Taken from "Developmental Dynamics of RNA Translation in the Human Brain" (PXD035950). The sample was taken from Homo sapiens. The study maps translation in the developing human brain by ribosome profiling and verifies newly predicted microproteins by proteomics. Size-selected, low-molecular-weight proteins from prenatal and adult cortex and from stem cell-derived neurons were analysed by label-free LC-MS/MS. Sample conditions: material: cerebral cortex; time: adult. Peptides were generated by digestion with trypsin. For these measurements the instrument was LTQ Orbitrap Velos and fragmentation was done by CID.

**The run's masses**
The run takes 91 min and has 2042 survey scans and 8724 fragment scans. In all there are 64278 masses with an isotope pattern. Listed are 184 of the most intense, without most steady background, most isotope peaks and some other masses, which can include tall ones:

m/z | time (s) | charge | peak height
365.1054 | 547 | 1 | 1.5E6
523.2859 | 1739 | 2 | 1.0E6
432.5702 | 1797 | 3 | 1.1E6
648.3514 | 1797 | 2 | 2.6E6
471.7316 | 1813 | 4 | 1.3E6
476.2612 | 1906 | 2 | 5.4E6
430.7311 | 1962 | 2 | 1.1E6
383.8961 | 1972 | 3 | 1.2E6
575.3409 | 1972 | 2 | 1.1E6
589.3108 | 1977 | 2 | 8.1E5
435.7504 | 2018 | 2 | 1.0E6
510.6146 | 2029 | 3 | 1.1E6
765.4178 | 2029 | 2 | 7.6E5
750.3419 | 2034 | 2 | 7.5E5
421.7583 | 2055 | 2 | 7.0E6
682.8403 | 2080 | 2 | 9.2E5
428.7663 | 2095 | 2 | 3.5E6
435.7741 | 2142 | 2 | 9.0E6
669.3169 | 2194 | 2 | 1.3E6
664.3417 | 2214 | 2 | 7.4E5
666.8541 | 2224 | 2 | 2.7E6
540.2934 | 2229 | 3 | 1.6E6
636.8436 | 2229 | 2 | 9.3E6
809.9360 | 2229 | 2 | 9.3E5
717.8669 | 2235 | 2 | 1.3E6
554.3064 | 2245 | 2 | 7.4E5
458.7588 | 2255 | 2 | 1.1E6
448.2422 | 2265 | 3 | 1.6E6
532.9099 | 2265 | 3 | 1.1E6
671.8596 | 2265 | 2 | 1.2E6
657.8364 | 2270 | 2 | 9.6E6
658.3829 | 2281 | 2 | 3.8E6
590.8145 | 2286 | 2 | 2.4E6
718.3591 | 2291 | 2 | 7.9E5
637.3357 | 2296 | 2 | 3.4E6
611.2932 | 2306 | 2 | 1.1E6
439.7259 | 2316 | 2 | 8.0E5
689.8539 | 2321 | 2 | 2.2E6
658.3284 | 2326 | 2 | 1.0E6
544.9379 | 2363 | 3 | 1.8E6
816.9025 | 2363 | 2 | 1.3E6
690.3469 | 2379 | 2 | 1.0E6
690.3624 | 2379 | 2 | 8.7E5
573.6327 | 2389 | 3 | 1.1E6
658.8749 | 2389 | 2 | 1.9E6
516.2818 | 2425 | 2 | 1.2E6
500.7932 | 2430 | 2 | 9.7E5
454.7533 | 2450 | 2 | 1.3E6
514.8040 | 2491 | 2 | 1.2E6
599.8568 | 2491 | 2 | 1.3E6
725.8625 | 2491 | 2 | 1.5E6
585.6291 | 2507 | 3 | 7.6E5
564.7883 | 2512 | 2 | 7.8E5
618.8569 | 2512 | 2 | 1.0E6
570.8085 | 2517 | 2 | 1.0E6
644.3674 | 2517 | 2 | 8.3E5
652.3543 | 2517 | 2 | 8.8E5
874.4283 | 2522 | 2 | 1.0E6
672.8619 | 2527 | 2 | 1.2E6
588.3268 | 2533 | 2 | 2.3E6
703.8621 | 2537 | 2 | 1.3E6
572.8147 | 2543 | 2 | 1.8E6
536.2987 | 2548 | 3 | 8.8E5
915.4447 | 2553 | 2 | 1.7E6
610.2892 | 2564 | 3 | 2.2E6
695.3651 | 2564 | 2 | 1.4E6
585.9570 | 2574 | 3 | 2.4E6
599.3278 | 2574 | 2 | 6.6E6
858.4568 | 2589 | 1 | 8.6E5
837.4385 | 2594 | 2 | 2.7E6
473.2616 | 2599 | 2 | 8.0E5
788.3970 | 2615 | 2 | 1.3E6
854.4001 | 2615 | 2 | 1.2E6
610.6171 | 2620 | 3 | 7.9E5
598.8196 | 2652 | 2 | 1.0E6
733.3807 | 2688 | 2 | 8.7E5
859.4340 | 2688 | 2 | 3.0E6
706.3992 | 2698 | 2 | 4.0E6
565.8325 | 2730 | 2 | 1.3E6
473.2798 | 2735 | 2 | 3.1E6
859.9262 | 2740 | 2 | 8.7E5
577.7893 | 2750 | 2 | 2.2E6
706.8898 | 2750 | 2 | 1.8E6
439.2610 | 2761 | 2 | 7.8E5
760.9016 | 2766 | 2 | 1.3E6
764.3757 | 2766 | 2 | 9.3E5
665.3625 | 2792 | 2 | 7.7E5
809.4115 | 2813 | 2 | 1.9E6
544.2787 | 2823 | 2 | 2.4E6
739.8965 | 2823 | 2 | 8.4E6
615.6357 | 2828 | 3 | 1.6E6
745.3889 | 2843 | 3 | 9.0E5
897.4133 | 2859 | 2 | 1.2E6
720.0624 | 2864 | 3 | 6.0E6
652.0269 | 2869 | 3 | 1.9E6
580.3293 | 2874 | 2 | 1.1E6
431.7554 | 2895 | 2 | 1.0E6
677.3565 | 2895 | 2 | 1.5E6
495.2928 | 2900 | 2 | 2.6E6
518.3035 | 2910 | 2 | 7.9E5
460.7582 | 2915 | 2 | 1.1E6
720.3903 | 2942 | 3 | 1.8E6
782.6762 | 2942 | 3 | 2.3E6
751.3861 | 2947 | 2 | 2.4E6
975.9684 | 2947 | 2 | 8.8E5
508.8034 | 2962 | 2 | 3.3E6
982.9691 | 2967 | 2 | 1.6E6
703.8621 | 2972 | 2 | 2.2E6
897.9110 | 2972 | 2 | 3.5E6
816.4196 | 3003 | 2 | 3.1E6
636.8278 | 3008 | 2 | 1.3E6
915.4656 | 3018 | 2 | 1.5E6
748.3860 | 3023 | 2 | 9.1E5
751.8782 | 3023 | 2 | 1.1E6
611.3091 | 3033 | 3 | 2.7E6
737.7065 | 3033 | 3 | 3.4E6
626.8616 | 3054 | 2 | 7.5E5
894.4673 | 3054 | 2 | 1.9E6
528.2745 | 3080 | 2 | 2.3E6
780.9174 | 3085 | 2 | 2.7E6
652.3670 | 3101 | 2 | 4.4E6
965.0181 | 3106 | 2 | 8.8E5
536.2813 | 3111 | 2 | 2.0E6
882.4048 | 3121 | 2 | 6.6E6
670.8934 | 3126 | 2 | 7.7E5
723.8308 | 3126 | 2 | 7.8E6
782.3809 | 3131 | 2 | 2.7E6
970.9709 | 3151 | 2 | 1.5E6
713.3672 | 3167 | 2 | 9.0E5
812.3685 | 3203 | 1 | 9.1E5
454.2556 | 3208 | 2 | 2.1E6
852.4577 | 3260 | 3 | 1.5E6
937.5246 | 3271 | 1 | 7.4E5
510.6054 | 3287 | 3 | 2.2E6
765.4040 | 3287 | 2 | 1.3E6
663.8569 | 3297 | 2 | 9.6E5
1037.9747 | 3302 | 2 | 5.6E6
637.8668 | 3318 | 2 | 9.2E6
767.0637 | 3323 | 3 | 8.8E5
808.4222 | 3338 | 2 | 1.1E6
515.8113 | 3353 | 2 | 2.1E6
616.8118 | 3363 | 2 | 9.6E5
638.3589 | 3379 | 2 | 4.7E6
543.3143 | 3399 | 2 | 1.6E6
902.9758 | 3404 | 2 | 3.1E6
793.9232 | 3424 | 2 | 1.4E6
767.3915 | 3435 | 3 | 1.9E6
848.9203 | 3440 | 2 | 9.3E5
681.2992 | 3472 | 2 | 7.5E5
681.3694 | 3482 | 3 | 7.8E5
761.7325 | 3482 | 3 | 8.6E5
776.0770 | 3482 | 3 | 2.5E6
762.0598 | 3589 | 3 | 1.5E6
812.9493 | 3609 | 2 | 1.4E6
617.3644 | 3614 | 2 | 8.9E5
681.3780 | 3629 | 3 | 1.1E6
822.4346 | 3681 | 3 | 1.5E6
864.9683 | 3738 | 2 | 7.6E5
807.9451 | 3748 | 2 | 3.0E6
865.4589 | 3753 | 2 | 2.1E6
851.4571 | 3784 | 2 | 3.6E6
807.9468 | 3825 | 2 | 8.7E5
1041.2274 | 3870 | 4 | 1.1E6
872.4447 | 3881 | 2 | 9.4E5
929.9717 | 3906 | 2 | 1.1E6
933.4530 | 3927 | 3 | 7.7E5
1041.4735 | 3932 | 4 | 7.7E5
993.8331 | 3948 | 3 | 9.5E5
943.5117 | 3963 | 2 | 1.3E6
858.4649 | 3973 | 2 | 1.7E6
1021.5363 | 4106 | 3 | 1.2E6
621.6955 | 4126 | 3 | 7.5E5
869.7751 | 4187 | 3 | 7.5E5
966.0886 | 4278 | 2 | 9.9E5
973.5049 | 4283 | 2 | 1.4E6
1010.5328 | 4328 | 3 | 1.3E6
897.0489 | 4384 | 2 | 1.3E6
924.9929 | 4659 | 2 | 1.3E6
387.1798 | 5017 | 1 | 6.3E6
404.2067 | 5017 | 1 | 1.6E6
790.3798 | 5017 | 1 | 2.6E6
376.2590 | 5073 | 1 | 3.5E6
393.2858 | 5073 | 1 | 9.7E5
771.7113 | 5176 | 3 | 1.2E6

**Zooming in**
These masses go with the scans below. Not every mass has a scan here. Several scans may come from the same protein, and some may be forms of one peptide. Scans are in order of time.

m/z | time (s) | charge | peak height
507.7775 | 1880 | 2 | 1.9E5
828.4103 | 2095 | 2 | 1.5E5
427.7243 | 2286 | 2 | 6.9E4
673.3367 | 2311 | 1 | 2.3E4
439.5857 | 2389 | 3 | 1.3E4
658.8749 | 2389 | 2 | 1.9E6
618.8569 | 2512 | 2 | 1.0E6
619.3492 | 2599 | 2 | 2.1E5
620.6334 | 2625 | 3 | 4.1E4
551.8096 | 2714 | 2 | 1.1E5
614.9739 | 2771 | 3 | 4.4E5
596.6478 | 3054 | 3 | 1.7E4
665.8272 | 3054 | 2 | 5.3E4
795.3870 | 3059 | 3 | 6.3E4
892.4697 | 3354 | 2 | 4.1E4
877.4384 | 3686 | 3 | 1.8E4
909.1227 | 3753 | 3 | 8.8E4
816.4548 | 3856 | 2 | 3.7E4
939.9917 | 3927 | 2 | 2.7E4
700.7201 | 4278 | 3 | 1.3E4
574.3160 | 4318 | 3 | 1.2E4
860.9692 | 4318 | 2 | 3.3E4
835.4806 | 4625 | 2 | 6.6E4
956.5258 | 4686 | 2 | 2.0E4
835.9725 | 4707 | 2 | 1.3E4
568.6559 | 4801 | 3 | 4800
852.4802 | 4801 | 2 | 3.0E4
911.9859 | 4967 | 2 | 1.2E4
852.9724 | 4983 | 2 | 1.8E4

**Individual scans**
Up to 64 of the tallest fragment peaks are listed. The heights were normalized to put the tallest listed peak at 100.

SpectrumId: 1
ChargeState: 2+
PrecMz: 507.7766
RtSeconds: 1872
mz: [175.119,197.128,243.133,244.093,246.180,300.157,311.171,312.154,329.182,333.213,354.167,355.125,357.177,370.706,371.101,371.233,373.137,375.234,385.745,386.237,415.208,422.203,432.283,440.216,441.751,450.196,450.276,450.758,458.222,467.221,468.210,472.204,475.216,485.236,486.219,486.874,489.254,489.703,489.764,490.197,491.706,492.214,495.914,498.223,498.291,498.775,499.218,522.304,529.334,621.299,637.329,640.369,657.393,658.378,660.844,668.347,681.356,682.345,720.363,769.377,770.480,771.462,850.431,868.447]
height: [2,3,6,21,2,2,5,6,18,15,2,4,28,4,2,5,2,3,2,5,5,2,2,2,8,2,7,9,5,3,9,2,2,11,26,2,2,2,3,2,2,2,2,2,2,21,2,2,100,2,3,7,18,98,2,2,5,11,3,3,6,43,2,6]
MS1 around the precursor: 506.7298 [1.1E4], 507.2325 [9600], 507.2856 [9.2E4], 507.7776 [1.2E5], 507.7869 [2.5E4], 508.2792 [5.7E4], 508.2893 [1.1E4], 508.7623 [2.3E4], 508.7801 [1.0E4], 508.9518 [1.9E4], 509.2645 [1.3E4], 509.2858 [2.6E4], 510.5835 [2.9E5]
Peak labels: y2 (246.180), y3 (333.213), y4 (432.283), y5 (529.334), y6 (658.378), y7 (771.462), y7 2+ (386.237), y8 2+ (450.758), b3 (244.093), b4 (357.177), b5 (486.219), b7 (682.345), b8 (769.377), b9 (868.447), y6-H2O (640.369), y8-H2O 2+ (441.751), b5-H2O (468.210), b9-H2O (850.431), a4 (329.182), a5 (458.222), parent-H2O 2+ (498.775), int. PV (197.128), int. EI (243.133), int. GEI (300.157)
Sequences that fit:
1) GGEIQ(deam)PVSVK (prob. 0.99)
From: 10 kDa heat shock protein, mitochondrial (HSPE1, P61604)

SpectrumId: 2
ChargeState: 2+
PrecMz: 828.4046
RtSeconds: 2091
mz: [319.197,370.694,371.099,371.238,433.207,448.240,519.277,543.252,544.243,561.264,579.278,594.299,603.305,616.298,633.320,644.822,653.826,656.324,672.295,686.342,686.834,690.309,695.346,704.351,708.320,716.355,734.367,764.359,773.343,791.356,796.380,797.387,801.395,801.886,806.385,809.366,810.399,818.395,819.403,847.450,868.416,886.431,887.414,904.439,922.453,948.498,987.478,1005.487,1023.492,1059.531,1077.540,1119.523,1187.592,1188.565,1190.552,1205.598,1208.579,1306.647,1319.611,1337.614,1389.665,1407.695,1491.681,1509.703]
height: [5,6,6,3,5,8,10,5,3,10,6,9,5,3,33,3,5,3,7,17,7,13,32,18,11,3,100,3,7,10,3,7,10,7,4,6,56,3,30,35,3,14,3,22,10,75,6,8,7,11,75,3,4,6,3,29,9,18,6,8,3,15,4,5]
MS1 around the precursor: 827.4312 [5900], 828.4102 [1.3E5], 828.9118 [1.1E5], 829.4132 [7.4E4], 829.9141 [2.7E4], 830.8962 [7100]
Peak labels: y3 (319.197), y4 (448.240), y5 (519.277), y6 (633.320), y7 (734.367), y8 (847.450), y9 (948.498), y10 (1077.540), y11 (1205.598), y11 2+ (603.305), y12 (1306.647), y12 2+ (653.826), y13 (1407.695), y13 2+ (704.351), b5 (579.278), b6 (708.320), b7 (809.366), b8 (922.453), b9 (1023.492), b11 (1208.579), b12 (1337.614), b14 (1509.703), y6-NH3 (616.298), y7-H2O (716.355), y10-H2O (1059.531), y11-H2O (1187.592), y11-NH3 (1188.565), y11-H2O 2+ (594.299), y12-H2O 2+ (644.822), y13-H2O 2+ (695.346), b4-H2O (433.207), b5-H2O (561.264), b6-H2O (690.309), b7-H2O (791.356), b8-H2O (904.439), b9-H2O (1005.487), b10-H2O (1119.523), b12-H2O (1319.611), parent-H2O 2+ (819.403)
Sequences that fit:
1) TFTTQETITNAETAK (prob. 0.90)
From: Glucose-6-phosphate isomerase (GPI, P06744)

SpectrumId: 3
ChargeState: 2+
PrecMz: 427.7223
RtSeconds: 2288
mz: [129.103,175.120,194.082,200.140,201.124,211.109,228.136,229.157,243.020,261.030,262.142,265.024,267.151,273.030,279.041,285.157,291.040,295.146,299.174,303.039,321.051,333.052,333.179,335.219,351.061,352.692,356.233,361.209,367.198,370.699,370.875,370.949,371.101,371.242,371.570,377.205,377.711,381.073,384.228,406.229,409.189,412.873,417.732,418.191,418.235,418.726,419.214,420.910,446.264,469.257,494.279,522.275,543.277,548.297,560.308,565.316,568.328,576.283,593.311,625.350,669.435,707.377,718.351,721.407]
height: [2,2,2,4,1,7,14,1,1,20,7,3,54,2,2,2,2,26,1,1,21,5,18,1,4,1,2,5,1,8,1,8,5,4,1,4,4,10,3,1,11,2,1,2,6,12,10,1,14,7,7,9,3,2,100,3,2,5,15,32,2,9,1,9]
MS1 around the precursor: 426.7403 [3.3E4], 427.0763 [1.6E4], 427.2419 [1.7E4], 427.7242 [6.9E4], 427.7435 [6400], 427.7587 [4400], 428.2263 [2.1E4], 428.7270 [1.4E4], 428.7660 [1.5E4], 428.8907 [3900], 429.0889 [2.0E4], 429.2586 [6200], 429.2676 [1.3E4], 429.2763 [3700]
Peak labels: y2 (262.142), y3 (333.179), y4 (446.264), y5 (560.308), y6 (707.377), b2 (295.146), b3 (409.189), b4 (522.275), b5 (593.311), b6 (721.407), b6 2+ (361.209), y5-NH3 (543.277), b5-NH3 (576.283), b6-NH3 2+ (352.692), a2 (267.151), a4 (494.279), a5 (565.316), parent-H2O 2+ (418.726), parent-NH3 2+ (419.214), int. AK (200.140), int. NI (228.136), int. NIA (299.174)
Sequences that fit:
1) FFNIAKD (prob. 0.90)
From: Neurofascin (NFASC, O94856)

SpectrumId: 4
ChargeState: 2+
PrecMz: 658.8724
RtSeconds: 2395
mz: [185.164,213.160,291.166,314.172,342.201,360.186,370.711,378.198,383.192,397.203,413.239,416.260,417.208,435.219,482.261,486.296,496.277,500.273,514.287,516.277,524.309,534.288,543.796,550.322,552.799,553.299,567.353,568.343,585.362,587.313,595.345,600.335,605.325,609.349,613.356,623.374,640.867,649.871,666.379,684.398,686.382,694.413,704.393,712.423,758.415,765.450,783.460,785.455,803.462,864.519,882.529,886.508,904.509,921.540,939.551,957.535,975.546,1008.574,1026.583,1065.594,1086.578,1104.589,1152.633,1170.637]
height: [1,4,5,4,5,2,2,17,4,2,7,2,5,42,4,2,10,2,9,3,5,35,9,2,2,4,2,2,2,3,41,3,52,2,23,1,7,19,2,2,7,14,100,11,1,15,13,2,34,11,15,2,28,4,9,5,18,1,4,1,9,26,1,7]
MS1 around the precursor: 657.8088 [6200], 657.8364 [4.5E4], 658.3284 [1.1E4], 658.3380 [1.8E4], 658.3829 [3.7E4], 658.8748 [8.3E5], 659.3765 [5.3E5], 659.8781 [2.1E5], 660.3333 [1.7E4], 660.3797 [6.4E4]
Peak labels: y3 (291.166), y4 (378.198), y5 (435.219), y6 (534.288), y7 (605.325), y8 (704.393), y9 (803.462), y10 (904.509), y11 (975.546), y12 (1104.589), y12 2+ (552.799), b2 (213.160), b3 (342.201), b4 (413.239), b5 (514.287), b6 (613.356), b7 (712.423), b8 (783.460), b9 (882.529), b10 (939.551), b11 (1026.583), b13 (1170.637), y4-H2O (360.186), y5-H2O (417.208), y6-H2O (516.277), y7-H2O (587.313), y8-H2O (686.382), y9-H2O (785.455), y11-H2O (957.535), y12-H2O (1086.578), y12-H2O 2+ (543.796), y13-H2O 2+ (600.335), b5-H2O (496.277), b6-H2O (595.345), b7-H2O (694.413), b8-H2O (765.450), b9-H2O (864.519), b10-H2O (921.540), b11-H2O (1008.574), b12-H2O (1065.594), b13-H2O (1152.633), a2 (185.164), a6 (585.362), parent-H2O 2+ (649.871), int. LQ(deam)A (314.172)
Sequences that fit:
1) VLQ(deam)ATVVAVGSGSK (prob. 0.99)
From: 10 kDa heat shock protein, mitochondrial (HSPE1, P61604)

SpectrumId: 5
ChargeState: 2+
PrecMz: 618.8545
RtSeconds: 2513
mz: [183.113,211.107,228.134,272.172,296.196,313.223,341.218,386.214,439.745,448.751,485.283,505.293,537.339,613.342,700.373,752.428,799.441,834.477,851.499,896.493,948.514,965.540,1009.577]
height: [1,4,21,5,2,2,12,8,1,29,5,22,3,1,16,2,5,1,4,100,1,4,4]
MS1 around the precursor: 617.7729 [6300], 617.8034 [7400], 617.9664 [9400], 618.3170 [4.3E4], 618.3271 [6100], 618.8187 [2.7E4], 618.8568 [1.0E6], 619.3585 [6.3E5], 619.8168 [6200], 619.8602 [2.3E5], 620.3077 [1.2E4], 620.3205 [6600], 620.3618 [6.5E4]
Peak labels: y2 (272.172), y3 (386.214), y4 (485.283), y5 (613.342), y6 (700.373), y7 (799.441), y8 (896.493), y8 2+ (448.751), y9 (1009.577), y9 2+ (505.293), b2 (228.134), b3 (341.218), b5 (537.339), b7 (752.428), b8 (851.499), b9 (965.540), y8-H2O 2+ (439.745), b2-NH3 (211.107), b8-NH3 (834.477), b9-NH3 (948.514), a3 (313.223)
Sequences that fit:
1) LNIPVSQVNPR (prob. 0.99)
From: Sodium/potassium-transporting ATPase subunit alpha-3 (ATP1A3, P13637) (or a close relative)

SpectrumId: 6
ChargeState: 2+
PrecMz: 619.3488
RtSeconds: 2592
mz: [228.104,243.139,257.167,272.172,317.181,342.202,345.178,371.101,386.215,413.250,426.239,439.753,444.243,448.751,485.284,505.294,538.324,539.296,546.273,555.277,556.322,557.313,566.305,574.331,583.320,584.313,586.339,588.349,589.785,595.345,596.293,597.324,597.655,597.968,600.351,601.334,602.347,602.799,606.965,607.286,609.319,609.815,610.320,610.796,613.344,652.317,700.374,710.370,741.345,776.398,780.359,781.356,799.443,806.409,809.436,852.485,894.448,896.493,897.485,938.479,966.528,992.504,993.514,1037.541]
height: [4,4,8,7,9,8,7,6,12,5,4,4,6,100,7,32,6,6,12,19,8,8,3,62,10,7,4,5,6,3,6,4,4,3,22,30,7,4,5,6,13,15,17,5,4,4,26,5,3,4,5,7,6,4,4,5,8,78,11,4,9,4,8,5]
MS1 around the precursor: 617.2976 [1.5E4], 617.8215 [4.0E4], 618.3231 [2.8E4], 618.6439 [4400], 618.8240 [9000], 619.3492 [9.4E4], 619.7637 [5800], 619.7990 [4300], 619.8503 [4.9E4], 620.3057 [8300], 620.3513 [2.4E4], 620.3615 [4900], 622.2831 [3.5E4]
Relative to scan 5, the neutral mass is about 0.99 Da heavier. The peaks in common include that scan's y3, y4, y5, y6, y7, y8, y8 2+ and y9 2+. Moved by the same mass: scan 5's b3 to 342.202, b5 to 538.324, b8 to 852.485, b9 to 966.528.
Peak labels: y2 (272.172), y3 (386.215), y4 (485.284), y5 (613.344), y6 (700.374), y7 (799.443), y8 (896.493), y8 2+ (448.751), y9 2+ (505.294), b3 (342.202), b5 (538.324), b8 (852.485), b9 (966.528)
Sequences that fit:
1) LN(deam)IPVSQVNPR (prob. 0.98)
From: Sodium/potassium-transporting ATPase subunit alpha-3 (ATP1A3, P13637) (or a close relative)

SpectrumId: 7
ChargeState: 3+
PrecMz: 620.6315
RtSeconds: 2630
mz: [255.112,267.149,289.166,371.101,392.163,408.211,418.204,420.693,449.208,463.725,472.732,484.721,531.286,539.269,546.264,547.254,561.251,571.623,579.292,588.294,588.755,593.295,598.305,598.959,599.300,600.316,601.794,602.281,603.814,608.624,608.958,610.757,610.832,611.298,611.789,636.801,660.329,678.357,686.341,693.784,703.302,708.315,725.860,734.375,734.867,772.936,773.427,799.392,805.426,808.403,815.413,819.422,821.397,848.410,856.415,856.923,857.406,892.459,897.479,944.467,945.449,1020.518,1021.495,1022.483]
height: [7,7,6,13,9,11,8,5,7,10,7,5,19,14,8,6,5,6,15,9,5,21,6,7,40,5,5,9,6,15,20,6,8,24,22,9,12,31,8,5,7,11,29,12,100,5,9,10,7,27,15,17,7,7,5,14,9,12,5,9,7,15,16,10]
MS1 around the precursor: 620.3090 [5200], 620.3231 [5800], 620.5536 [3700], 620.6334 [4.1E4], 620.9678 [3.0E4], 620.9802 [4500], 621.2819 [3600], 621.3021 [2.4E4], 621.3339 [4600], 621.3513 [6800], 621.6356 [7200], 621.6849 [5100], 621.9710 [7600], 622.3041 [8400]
Peak labels: y7 (805.426), y8 (892.459), y10 (1020.518), y11 2+ (579.292), y12 2+ (636.801), y13 2+ (686.341), y14 2+ (734.867), y15 2+ (808.403), y15 3+ (539.269), y16 2+ (856.923), y16 3+ (571.623), b3 (392.163), b5 (588.294), b6 (703.302), b7 2+ (420.693), b8 2+ (449.208), b9 2+ (484.721), b13 2+ (693.784), b16 2+ (857.406), y14-H2O 2+ (725.860), y15-H2O 2+ (799.392), y16-NH3 2+ (848.410), parent-CH4SO 3+ (599.300)
Sequences that fit:
1) M(ox)PFPVN(deam)HGASSEDTLLK (prob. 0.98)
From: Ubiquitin carboxyl-terminal hydrolase isozyme L1 (UCHL1, P09936)

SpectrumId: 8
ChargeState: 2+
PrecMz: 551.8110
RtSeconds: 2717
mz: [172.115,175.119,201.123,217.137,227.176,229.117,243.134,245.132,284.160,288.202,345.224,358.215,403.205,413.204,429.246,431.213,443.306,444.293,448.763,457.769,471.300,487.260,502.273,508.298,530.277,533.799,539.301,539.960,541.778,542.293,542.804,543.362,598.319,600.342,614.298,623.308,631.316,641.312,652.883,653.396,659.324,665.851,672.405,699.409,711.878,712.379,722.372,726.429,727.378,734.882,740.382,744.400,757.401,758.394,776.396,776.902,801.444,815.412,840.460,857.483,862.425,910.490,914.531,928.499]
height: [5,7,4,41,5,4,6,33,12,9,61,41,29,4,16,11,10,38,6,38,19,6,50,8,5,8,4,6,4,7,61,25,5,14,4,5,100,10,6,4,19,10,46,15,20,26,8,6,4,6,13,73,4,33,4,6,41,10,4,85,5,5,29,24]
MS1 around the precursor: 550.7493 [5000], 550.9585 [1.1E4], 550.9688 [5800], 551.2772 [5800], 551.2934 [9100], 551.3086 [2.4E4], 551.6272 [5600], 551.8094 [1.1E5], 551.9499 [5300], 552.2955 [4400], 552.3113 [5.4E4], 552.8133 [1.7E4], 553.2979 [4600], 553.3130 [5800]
Peak labels: y1 (175.119), y2 (288.202), y3 (345.224), y4 (444.293), y5 (543.362), y6 (672.405), y7 (801.444), y8 (914.531), y8 2+ (457.769), y9 2+ (508.298), b4 (431.213), b6 (659.324), b7 (758.394), b8 (815.412), b9 (928.499), y8-H2O 2+ (448.763), b3-H2O (284.160), b4-H2O (413.204), b6-H2O (641.312), b7-H2O (740.382), b9-H2O (910.490), parent-H2O 2+ (542.804), int. EV-CO (201.123), int. EV (229.117), int. LQ(deam) (243.134)
Sequences that fit:
1) STLQ(deam)EVVGIR (prob. 0.99)
From: Immunoglobulin superfamily member 8 (IGSF8, Q969P0)

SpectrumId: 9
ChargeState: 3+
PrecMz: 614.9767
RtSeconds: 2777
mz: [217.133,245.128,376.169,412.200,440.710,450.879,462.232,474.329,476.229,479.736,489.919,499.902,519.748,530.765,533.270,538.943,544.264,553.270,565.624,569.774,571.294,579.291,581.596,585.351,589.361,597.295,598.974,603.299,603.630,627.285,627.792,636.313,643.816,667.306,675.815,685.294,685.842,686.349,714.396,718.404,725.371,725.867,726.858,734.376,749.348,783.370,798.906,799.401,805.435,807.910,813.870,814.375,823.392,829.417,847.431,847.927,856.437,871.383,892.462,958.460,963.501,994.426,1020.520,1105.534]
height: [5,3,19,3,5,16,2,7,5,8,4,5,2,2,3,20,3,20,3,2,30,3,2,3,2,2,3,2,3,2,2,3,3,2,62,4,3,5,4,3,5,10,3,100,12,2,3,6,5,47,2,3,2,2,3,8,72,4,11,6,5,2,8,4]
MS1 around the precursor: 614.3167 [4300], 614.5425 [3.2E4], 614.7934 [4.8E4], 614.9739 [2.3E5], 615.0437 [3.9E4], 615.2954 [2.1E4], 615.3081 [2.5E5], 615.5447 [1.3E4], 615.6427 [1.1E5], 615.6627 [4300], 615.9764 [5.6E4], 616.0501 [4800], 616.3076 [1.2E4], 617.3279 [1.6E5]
Relative to scan 7, this peptide measures about 16.96 Da lighter. The peaks in common include scan 7's y7, y8, y10 and y11 2+. Moved by the same mass, divided by the ion's charge: that scan's b7 2+ to 412.200, b9 2+ to 476.229, b13 2+ to 685.294.
Peak labels: y4 (474.329), y5 (589.361), y6 (718.404), y7 (805.435), y8 (892.462), y9 (963.501), y10 (1020.520), y11 2+ (579.291), y12 2+ (636.313), y14 2+ (734.376), y14 3+ (489.919), y15 2+ (807.910), y15 3+ (538.943), y16 2+ (856.437), y16 3+ (571.294), b3 (376.169), b7 (823.392), b7 2+ (412.200), b8 2+ (440.710), b9 2+ (476.229), b10 2+ (519.748), b13 2+ (685.294), y14-H2O 2+ (725.371), y14-NH3 2+ (725.867), y15-H2O 2+ (798.906), y15-NH3 2+ (799.401), y16-H2O 2+ (847.431), y16-NH3 2+ (847.927), int. PF-CO (217.133), int. PF (245.128)
Sequences that fit:
1) MPFPVNHGASSEDTLLK (prob. 0.99)
From: Ubiquitin carboxyl-terminal hydrolase isozyme L1 (UCHL1, P09936)
Further peaks fit a co-eluting peptide: LRFPAEDEFPDLSAHNNHM(ox)AK (4+, m/z 614.54): b5 (585.351), b6 (714.396), b7 (829.417), b8 (958.460), b9 (1105.534)

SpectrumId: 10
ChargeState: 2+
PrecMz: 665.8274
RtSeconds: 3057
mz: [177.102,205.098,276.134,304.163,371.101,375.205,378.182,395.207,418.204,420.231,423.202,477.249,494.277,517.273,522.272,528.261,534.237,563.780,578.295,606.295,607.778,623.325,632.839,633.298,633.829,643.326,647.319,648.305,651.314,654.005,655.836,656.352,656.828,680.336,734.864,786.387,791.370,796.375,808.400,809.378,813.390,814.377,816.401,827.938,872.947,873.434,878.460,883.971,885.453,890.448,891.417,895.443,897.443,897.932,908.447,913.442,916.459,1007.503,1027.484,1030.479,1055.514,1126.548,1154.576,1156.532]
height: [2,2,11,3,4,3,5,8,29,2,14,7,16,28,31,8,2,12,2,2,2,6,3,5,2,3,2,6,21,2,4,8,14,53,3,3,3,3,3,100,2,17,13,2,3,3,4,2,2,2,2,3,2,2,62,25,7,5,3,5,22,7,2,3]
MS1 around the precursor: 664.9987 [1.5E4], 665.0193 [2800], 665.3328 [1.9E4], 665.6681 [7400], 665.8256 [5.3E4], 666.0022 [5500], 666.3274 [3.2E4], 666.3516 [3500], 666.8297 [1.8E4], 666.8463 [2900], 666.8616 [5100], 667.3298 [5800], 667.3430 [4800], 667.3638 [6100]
Peak labels: y2 (304.163), y3 (418.204), y4 (517.273), y5 (680.336), y6 (809.378), y7 (908.447), y8 (1055.514), y8 2+ (528.261), y9 (1126.548), y9 2+ (563.780), b2 (205.098), b3 (276.134), b4 (423.202), b5 (522.272), b6 (651.314), b7 (814.377), b8 (913.442), b9 (1027.484), b10 (1156.532), y6-H2O (791.370), y7-NH3 (891.417), b6-H2O (633.298), b8-H2O (895.443), a2 (177.102), a4 (395.207), a5 (494.277), a7 (786.387), a8 (885.453)
Sequences that fit:
1) GFAFVQ(deam)YVNER (prob. 0.99)
From: Heterogeneous nuclear ribonucleoproteins C1/C2 (HNRNPC, P07910)

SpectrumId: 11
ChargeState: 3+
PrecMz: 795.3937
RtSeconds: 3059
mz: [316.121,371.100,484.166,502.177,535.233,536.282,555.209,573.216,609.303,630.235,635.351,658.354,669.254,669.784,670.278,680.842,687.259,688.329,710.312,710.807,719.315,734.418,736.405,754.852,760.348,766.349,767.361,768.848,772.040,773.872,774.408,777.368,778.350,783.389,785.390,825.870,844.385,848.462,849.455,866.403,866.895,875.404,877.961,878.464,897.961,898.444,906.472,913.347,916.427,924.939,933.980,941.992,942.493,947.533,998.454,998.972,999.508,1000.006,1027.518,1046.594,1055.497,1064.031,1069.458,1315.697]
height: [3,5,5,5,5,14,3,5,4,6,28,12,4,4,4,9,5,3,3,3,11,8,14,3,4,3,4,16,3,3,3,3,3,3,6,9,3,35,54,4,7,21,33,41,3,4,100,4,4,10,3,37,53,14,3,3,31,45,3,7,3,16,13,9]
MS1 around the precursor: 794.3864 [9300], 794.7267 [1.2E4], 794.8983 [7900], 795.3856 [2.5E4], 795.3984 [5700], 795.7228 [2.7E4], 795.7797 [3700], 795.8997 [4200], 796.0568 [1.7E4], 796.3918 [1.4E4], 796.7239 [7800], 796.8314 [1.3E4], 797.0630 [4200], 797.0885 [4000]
Peak labels: y4 (536.282), y5 (635.351), y6 (734.418), y7 (848.462), y8 (947.533), y9 (1046.594), y12 (1315.697), y12 2+ (658.354), y13 2+ (736.405), y15 2+ (849.455), y16 2+ (877.961), y17 2+ (906.472), y18 2+ (941.992), y19 2+ (999.508), y20 2+ (1064.031), b5 (502.177), b6 (573.216), b7 (630.235), b8 (687.259), b10 (913.347), b11 (1069.458), b11 2+ (535.233), b14 2+ (669.784), b15 2+ (719.315), b16 2+ (768.848), b17 2+ (825.870), b18 2+ (875.404), b19 2+ (924.939), y17-NH3 2+ (897.961), b5-H2O (484.166), b6-H2O (555.209), b8-H2O (669.254), b15-H2O 2+ (710.312), b15-NH3 2+ (710.807), b18-H2O 2+ (866.403), b18-NH3 2+ (866.895), b19-NH3 2+ (916.427), y16 2+ iso1 (878.464), y18 2+ iso1 (942.493), y19 2+ iso1 (1000.006)
Sequences that fit:
1) AGEEDAGGPERPGDVVNVVFVDR (prob. 0.90)
From: Ferredoxin-2, mitochondrial (FDX2, Q6P4F2)

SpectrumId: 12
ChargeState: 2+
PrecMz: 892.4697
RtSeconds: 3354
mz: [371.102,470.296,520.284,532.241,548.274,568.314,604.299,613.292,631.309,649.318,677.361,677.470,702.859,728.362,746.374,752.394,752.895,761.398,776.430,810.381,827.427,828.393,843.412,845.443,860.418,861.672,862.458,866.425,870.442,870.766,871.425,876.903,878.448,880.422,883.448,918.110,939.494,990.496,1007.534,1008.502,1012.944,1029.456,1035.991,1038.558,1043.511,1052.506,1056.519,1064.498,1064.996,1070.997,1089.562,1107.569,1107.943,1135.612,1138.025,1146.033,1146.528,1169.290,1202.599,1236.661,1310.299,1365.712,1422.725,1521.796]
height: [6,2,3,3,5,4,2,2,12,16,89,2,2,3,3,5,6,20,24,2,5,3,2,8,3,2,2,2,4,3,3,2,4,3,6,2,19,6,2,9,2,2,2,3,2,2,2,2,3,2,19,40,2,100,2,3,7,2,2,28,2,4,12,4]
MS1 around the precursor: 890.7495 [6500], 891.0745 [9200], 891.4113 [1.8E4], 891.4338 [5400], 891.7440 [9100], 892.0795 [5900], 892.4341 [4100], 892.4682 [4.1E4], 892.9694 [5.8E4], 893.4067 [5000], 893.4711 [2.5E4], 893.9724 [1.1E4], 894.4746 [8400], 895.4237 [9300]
Peak labels: y5 (677.361), y6 (776.430), y7 (939.494), y8 (1038.558), y9 (1135.612), y9 2+ (568.314), y10 (1236.661), y11 (1365.712), y12 (1422.725), y13 (1521.796), y13 2+ (761.398), b5 (548.274), b6 (649.318), b7 (746.374), b8 (845.443), b9 (1008.502), b10 (1107.569), y12-H2O 2+ (702.859), y13-H2O 2+ (752.394), y13-NH3 2+ (752.895), b6-H2O (631.309), b7-H2O (728.362), b8-H2O (827.427), b9-H2O (990.496), b10-H2O (1089.562)
Sequences that fit:
1) YVVGQ(deam)TPVYVPYEIR (prob. 0.99)
From: Neurofascin (NFASC, O94856)

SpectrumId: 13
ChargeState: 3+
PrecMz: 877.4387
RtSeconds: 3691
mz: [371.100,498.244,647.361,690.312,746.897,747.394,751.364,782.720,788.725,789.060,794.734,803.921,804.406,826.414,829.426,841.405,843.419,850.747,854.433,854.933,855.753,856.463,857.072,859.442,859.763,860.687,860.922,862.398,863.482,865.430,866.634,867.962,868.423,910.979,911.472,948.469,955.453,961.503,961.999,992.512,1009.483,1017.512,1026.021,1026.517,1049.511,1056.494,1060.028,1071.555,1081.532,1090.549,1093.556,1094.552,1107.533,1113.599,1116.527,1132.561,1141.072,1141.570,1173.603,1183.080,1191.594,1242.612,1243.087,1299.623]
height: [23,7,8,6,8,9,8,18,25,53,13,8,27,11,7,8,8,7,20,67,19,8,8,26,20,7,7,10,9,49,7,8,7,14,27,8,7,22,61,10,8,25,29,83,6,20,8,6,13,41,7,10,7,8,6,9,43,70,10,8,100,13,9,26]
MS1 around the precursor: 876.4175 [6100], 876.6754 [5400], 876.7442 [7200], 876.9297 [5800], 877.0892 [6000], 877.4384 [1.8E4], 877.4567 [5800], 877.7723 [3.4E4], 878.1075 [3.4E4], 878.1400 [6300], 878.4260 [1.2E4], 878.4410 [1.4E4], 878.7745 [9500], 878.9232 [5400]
Against scan 2, this peptide measures about 974.50 Da heavier. Shifted by that mass, divided by the ion's charge: scan 2's y11 2+ to 1090.549 (y19 2+ here), y12 2+ to 1141.072 (y20 2+ here), y13 2+ to 1191.594 (y21 2+ here).
Peak labels: y7 (863.482), y8 (992.512), y13 2+ (746.897), y14 2+ (804.406), y15 2+ (854.933), y16 2+ (911.472), y17 2+ (961.999), y18 2+ (1026.517), y19 2+ (1090.549), y20 2+ (1141.072), y21 2+ (1191.594), y21 3+ (794.734), b19 2+ (1107.533), b22 2+ (1242.612), y18-H2O 2+ (1017.512), y19-H2O 2+ (1081.532), y20-NH3 2+ (1132.561), y21-NH3 2+ (1183.080), b6-H2O (690.312), y13 2+ iso1 (747.394), y20 2+ iso1 (1141.570)
Sequences that fit:
1) TFTTQETITN(deam)AETAKEWFLQAAK (prob. 0.95)
From: Glucose-6-phosphate isomerase (GPI, P06744)

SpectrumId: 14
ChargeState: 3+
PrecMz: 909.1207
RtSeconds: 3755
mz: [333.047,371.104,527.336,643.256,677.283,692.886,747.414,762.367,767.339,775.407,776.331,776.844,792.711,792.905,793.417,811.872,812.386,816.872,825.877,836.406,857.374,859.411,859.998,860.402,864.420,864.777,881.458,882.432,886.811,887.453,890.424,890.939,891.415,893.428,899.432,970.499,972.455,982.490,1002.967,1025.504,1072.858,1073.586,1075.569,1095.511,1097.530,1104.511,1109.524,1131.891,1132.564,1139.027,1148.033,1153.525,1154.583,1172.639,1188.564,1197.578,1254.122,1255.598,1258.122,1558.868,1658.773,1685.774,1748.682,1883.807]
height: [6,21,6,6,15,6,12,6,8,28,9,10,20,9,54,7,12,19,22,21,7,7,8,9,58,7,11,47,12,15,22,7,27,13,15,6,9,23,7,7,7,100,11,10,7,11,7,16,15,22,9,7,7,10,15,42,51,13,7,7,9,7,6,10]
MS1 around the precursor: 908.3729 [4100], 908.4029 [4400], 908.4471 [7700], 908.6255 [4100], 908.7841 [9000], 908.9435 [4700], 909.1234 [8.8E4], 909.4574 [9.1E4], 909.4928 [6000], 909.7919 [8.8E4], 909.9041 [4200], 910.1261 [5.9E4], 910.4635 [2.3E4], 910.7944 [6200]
Peak labels: y9 (1073.586), y10 (1172.639), b10 (982.490), b9-NH3 (864.420), b22-NH3 2+ (1104.511)
Sequences that fit:
1) STPQ(deam)PPSGKTTPNSGDVQVTEDAVRR (prob. 0.20)
2) STPQPPSGKTTPN(deam)SGDVQVTEDAVRR (prob. 0.10)
3) STPQPPSGKTTPNSGDVQVTEDAVRR via the M+1 peak (prob. 0.10)
Either deamidation, or the instrument picked a heavier isotope.
From: General transcription factor IIF subunit 1 (GTF2F1, P35269), if the peptide is right

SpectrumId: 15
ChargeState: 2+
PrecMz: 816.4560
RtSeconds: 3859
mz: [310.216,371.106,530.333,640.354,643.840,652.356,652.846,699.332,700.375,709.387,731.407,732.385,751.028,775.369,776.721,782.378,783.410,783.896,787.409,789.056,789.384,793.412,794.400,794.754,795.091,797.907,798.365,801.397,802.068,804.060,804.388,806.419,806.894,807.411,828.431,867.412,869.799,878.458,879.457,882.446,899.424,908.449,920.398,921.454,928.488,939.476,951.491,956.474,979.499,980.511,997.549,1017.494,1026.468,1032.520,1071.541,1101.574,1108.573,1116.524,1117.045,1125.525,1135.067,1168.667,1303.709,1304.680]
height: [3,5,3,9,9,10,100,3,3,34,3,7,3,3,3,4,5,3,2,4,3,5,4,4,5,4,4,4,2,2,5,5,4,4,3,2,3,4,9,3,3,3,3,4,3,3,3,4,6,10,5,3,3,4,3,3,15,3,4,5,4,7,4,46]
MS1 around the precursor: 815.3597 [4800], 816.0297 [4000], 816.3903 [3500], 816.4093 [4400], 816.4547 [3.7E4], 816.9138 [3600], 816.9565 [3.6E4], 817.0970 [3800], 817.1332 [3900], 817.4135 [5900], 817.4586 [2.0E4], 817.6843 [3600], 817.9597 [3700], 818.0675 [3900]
Peak labels: y4 (530.333), y6 (732.385), y7 (879.457), y8 (980.511), y9 (1108.573), y11 (1304.680), y11 2+ (652.846), y12 2+ (709.387), y11-H2O 2+ (643.840), y12-H2O 2+ (700.375), b3-H2O (310.216)
Sequences that fit:
1) ITIPVQTFSN(deam)LQ(deam)IR (prob. 0.95)
From: Glial fibrillary acidic protein (GFAP, P14136)

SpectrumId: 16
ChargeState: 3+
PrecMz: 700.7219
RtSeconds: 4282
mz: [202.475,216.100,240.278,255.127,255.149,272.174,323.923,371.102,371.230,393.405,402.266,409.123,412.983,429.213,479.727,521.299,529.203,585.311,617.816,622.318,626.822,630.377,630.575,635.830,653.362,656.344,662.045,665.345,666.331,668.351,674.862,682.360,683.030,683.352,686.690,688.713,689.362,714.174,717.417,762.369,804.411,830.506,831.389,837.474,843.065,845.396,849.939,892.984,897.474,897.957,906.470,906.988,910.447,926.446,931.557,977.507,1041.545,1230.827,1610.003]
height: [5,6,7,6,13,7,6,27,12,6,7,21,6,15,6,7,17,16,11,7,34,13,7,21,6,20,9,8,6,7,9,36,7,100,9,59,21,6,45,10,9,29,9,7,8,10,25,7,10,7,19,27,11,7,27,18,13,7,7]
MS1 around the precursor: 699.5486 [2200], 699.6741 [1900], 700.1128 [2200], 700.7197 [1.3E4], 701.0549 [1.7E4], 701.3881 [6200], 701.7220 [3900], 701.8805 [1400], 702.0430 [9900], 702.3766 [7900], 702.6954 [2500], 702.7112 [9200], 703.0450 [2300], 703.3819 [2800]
Peak labels: y4 (402.266), y6 (630.377), y7 (717.417), y8 (830.506), y9 (931.557), b9 (1041.545), b10 2+ (585.311), b11 2+ (635.830), b15 2+ (849.939), b16 2+ (906.470), b18 2+ (977.507), y10-H2O 2+ (521.299), b6-NH3 (653.362), b8-H2O (910.447), b11-H2O 2+ (626.822), b16-H2O 2+ (897.474), b16-NH3 2+ (897.957)
Sequences that fit:
1) ELAKVEEEIQTLSQ(deam)VLAAK (prob. 0.85)
From: Tumor protein D52 (TPD52, P55327)

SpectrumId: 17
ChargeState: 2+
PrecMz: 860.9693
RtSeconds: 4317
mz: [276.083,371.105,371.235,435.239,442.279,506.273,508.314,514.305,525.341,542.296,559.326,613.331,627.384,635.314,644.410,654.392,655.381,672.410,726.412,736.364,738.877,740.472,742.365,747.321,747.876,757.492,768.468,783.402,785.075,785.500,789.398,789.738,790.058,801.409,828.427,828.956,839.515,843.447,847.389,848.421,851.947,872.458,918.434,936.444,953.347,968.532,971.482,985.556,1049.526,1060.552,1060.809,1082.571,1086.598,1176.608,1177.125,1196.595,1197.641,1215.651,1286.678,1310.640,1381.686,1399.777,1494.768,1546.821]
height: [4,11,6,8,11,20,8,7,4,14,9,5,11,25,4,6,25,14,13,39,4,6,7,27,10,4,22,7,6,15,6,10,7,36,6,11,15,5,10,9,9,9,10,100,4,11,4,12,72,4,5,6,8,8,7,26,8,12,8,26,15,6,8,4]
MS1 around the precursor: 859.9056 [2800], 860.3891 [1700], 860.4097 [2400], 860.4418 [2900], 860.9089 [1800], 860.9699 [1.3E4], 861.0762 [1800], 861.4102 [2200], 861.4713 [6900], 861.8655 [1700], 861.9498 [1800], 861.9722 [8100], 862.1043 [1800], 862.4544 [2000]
Peak labels: y3 (435.239), y4 (506.273), y5 (635.314), y6 (736.364), y8 (936.444), y9 (1049.526), y10 (1196.595), y11 (1310.640), y12 (1381.686), y13 (1494.768), y13 2+ (747.876), b5 (525.341), b6 (672.410), b7 (785.500), b9 (985.556), b10 (1086.598), b11 (1215.651), b12 (1286.678), b13 (1399.777), b14 (1546.821), y4-CH4SO (442.279), y7-CH4SO (801.409), y7-H2O (847.389), y8-H2O (918.434), y13-H2O 2+ (738.877), b5-NH3 (508.314), b6-H2O (654.392), b6-NH3 (655.381), b7-NH3 (768.468), b8-NH3 (839.515), b9-NH3 (968.532), b11-H2O (1197.641), a6 (644.410), a7 (757.492), parent-H2O 2+ (851.947)
Sequences that fit:
1) ILLANFLAQ(deam)TEALM(ox)R (prob. 0.98)
From: Glucose-6-phosphate isomerase (GPI, P06744)

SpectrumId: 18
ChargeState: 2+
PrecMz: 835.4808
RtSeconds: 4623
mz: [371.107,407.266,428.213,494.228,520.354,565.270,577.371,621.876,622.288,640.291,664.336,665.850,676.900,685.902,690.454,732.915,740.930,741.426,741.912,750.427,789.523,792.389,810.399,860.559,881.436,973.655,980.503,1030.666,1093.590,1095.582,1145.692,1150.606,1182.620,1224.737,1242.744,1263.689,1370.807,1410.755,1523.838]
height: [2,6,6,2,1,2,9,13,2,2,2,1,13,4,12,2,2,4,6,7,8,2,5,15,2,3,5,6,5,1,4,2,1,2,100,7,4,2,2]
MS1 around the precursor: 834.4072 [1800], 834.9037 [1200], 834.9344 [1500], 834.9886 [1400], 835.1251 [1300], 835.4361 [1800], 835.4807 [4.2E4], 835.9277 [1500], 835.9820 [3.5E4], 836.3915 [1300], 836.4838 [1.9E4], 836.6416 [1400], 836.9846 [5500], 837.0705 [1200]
Peak labels: y3 (407.266), y4 (520.354), y5 (577.371), y6 (690.454), y7 (789.523), y8 (860.559), y10 (1030.666), y11 (1145.692), y12 (1242.744), y12 2+ (621.876), y13 (1370.807), y13 2+ (685.902), y14 2+ (750.427), b4 (428.213), b6 (640.291), b8 (810.399), b9 (881.436), b10 (980.503), b11 (1093.590), b12 (1150.606), b13 (1263.689), b14 (1410.755), b15 (1523.838), y12-H2O (1224.737), y13-H2O 2+ (676.900), y14-H2O 2+ (741.426), y14-NH3 2+ (741.912), b6-H2O (622.288), b8-H2O (792.389)
Sequences that fit:
1) AVQ(deam)QPDGLAVLGIFLK (prob. 0.95)
From: Carbonic anhydrase 2 (CA2, P00918)

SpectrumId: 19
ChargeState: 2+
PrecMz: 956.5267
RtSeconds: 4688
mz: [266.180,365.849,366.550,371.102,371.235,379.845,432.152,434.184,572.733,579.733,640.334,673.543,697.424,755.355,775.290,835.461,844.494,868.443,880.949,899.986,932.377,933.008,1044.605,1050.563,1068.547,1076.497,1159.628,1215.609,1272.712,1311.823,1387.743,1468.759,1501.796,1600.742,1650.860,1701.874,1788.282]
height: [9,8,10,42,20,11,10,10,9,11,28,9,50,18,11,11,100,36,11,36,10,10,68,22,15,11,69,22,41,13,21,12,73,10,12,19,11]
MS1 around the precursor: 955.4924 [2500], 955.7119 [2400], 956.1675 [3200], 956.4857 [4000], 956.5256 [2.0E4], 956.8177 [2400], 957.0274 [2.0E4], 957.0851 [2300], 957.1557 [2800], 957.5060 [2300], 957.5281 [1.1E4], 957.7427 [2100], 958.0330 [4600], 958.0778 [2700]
Peak labels: y7 (697.424), y8 (844.494), y10 (1044.605), y11 (1159.628), y12 (1272.712), y13 (1387.743), y14 (1501.796), y16 (1701.874), y17 2+ (899.986), b6 (640.334), b8 (868.443), b10 (1068.547), b11 (1215.609), b14 (1468.759), b10-H2O (1050.563), b16-H2O (1650.860)
Sequences that fit:
1) LPSINDLDSIFGPVLSPK (prob. 0.99)
From: SH3-containing GRB2-like protein 3-interacting protein 1 (SGIP1, Q9BQI5)

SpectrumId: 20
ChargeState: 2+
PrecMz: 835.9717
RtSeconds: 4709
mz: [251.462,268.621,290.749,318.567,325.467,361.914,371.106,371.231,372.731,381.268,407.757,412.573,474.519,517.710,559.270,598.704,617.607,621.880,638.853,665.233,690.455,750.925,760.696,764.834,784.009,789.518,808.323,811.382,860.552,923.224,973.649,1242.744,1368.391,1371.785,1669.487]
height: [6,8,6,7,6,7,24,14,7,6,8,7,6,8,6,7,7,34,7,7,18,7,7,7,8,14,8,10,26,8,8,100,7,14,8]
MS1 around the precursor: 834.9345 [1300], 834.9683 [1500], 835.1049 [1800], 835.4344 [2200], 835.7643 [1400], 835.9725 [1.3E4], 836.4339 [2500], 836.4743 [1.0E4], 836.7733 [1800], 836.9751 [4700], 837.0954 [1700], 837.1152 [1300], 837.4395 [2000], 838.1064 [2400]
Compared with scan 18, the neutral mass is about 0.98 Da heavier. Recurring here: scan 18's y6, y7, y8, y12 and y12 2+. Shifted by that mass, divided by the ion's charge: that scan's b8 to 811.382, y13 to 1371.785, y14 2+ to 750.925.
Peak labels: y6 (690.455), y7 (789.518), y8 (860.552), y9 (973.649), y12 (1242.744), y12 2+ (621.880), y13 (1371.785), y14 2+ (750.925), b8 (811.382)
Sequences that fit:
1) AVQ(deam)Q(deam)PDGLAVLGIFLK (prob. 0.85)
From: Carbonic anhydrase 2 (CA2, P00918)

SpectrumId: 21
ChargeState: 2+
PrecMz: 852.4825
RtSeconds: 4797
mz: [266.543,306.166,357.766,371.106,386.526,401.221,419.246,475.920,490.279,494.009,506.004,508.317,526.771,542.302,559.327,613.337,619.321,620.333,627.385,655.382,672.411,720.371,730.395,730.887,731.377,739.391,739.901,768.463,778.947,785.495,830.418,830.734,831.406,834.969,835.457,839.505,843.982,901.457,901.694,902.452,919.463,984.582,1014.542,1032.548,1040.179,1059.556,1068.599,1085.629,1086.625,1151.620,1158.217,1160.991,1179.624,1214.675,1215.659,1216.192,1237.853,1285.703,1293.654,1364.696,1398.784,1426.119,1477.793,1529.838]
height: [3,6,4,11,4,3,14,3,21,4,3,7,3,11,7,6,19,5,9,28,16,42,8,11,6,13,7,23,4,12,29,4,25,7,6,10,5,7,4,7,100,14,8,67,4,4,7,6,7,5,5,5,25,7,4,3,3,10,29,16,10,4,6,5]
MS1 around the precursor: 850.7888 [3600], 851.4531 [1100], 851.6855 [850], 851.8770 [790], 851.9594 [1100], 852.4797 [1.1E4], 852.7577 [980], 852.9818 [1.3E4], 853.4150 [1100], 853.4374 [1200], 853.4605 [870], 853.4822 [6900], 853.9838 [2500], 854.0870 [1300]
Relative to scan 17, this peptide measures about 16.97 Da lighter. The peaks in common include scan 17's b6 and b7. Moved by the same mass: scan 17's b14 to 1529.838, y8 to 919.463, y9 to 1032.548, y10 to 1179.624, y11 to 1293.654.
Peak labels: y3 (419.246), y4 (490.279), y5 (619.321), y6 (720.371), y8 (919.463), y9 (1032.548), y10 (1179.624), y11 (1293.654), y12 (1364.696), y13 (1477.793), y13 2+ (739.391), b6 (672.411), b7 (785.495), b9 (984.582), b10 (1085.629), b11 (1214.675), b12 (1285.703), b13 (1398.784), b14 (1529.838), y7-H2O (830.418), y7-NH3 (831.406), y8-H2O (901.457), y8-NH3 (902.452), y9-H2O (1014.542), y13-H2O 2+ (730.395), y13-NH3 2+ (730.887), b5-NH3 (508.317), b6-NH3 (655.382), b7-NH3 (768.463), b8-NH3 (839.505), b10-NH3 (1068.599), b10 iso1 (1086.625)
Sequences that fit:
1) ILLANFLAQTEALMR (prob. 0.99)
From: Glucose-6-phosphate isomerase (GPI, P06744)

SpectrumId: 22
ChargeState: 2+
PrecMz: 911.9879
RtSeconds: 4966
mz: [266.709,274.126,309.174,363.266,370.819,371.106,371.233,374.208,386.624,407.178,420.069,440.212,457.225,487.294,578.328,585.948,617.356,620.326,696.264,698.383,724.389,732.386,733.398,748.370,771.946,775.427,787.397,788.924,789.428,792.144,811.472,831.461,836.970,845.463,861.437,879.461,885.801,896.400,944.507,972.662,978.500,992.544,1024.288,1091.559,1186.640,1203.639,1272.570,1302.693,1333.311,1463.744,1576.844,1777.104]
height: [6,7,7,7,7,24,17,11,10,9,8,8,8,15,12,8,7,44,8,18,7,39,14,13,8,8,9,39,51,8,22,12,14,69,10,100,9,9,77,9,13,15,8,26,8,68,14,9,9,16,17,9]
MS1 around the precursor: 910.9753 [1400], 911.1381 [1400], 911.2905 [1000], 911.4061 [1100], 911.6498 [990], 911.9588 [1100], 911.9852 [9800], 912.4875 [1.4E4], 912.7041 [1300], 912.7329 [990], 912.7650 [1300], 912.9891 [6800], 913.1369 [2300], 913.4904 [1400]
Peak labels: y5 (620.326), y8 (944.507), y9 (1091.559), b5 (617.356), b6 (732.386), b7 (879.461), b10 (1203.639), b12 (1463.744), b13 (1576.844), b13 2+ (788.924), b14 2+ (845.463), b7-H2O (861.437), int. LPY (374.208), int. LDLD (457.225), int. PNLPYL (698.383), b13 2+ iso1 (789.428)
Sequences that fit:
1) FKLDLDFPNLPYLLD (prob. 0.99)
From: Glutathione S-transferase Mu 3 (GSTM3, P21266)

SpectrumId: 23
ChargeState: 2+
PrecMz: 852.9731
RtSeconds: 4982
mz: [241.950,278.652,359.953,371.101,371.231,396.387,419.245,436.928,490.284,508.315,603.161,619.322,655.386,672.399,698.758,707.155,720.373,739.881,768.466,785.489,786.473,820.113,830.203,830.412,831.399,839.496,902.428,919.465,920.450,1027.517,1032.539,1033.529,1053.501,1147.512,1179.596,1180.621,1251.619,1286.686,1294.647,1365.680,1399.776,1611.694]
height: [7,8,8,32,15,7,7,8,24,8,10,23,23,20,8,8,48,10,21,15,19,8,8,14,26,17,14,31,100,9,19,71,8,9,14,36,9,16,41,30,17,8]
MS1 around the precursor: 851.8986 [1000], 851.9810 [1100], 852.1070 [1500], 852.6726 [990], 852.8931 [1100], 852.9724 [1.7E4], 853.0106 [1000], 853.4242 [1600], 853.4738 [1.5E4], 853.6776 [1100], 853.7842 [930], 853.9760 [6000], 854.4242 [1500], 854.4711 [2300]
Compared with scan 21, this peptide measures about 0.98 Da heavier. Recurring here: that scan's b6, b7, y3, y4, y5 and y6. Shifted by that mass: that scan's b12 to 1286.686, b13 to 1399.776, y8 to 920.450, y9 to 1033.529, y10 to 1180.621.
Peak labels: y3 (419.245), y4 (490.284), y5 (619.322), y6 (720.373), y8 (920.450), y9 (1033.529), y10 (1180.621), y11 (1294.647), y12 (1365.680), y13 2+ (739.881), b6 (672.399), b7 (785.489), b12 (1286.686), b13 (1399.776), y7-H2O (831.399), y8-H2O (902.428), b5-NH3 (508.315), b6-NH3 (655.386), b7-NH3 (768.466), b8-NH3 (839.496)
Sequences that fit:
1) ILLANFLAQ(deam)TEALMR (prob. 0.75)
From: Glucose-6-phosphate isomerase (GPI, P06744), if the peptide is right

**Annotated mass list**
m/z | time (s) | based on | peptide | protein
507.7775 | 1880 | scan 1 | GGEIQ(deam)PVSVK | HSPE1
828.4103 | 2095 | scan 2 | TFTTQETITNAETAK | GPI
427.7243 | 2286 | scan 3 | FFNIAKD | NFASC
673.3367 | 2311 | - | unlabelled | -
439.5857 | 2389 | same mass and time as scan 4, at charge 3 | VLQ(deam)ATVVAVGSGSK | HSPE1
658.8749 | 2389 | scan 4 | VLQ(deam)ATVVAVGSGSK | HSPE1
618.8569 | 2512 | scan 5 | LNIPVSQVNPR | ATP1A3 (or a close relative)
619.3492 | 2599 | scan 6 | LN(deam)IPVSQVNPR | ATP1A3 (or a close relative)
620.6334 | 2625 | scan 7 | M(ox)PFPVN(deam)HGASSEDTLLK | UCHL1
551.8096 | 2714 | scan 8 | STLQ(deam)EVVGIR | IGSF8
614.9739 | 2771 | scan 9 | MPFPVNHGASSEDTLLK | UCHL1
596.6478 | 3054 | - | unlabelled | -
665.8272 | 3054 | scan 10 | GFAFVQ(deam)YVNER | HNRNPC
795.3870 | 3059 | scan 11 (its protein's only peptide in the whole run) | AGEEDAGGPERPGDVVNVVFVDR | FDX2 (rests on one peptide)
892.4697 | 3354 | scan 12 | YVVGQ(deam)TPVYVPYEIR | NFASC
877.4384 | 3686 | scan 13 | TFTTQETITN(deam)AETAKEWFLQAAK | GPI
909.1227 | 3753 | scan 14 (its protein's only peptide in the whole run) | STPQ(deam)PPSGKTTPNSGDVQVTEDAVRR (only a guess) | GTF2F1, if the peptide is right (rests on one peptide)
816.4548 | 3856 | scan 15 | ITIPVQTFSN(deam)LQ(deam)IR | GFAP
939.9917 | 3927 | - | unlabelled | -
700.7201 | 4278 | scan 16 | ELAKVEEEIQTLSQ(deam)VLAAK | TPD52
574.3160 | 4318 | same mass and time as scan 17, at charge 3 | ILLANFLAQ(deam)TEALM(ox)R | GPI
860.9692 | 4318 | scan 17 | ILLANFLAQ(deam)TEALM(ox)R | GPI
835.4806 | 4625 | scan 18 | AVQ(deam)QPDGLAVLGIFLK | CA2
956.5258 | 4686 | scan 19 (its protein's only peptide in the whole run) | LPSINDLDSIFGPVLSPK | SGIP1 (rests on one peptide)
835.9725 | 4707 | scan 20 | AVQ(deam)Q(deam)PDGLAVLGIFLK | CA2
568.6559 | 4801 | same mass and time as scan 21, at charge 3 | ILLANFLAQTEALMR | GPI
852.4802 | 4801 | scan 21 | ILLANFLAQTEALMR | GPI
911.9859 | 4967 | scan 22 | FKLDLDFPNLPYLLD | GSTM3
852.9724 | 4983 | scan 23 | ILLANFLAQ(deam)TEALMR (uncertain) | GPI, if the peptide is right

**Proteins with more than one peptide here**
- Scans 1 and 4: 2 peptides of 10 kDa heat shock protein, mitochondrial (HSPE1, P61604). These scans cover residues 41-54 and 57-66 of its 102 residues.
- Scans 2, 13, 17 and 21: 3 peptides of Glucose-6-phosphate isomerase (GPI, P06744). These scans cover residues 212-234 and 424-438 of its 558 residues. Scan 23 may belong here too.
- Scans 3 and 12: 2 peptides of Neurofascin (NFASC, O94856). These scans cover residues 81-87 and 786-800 of its 1347 residues.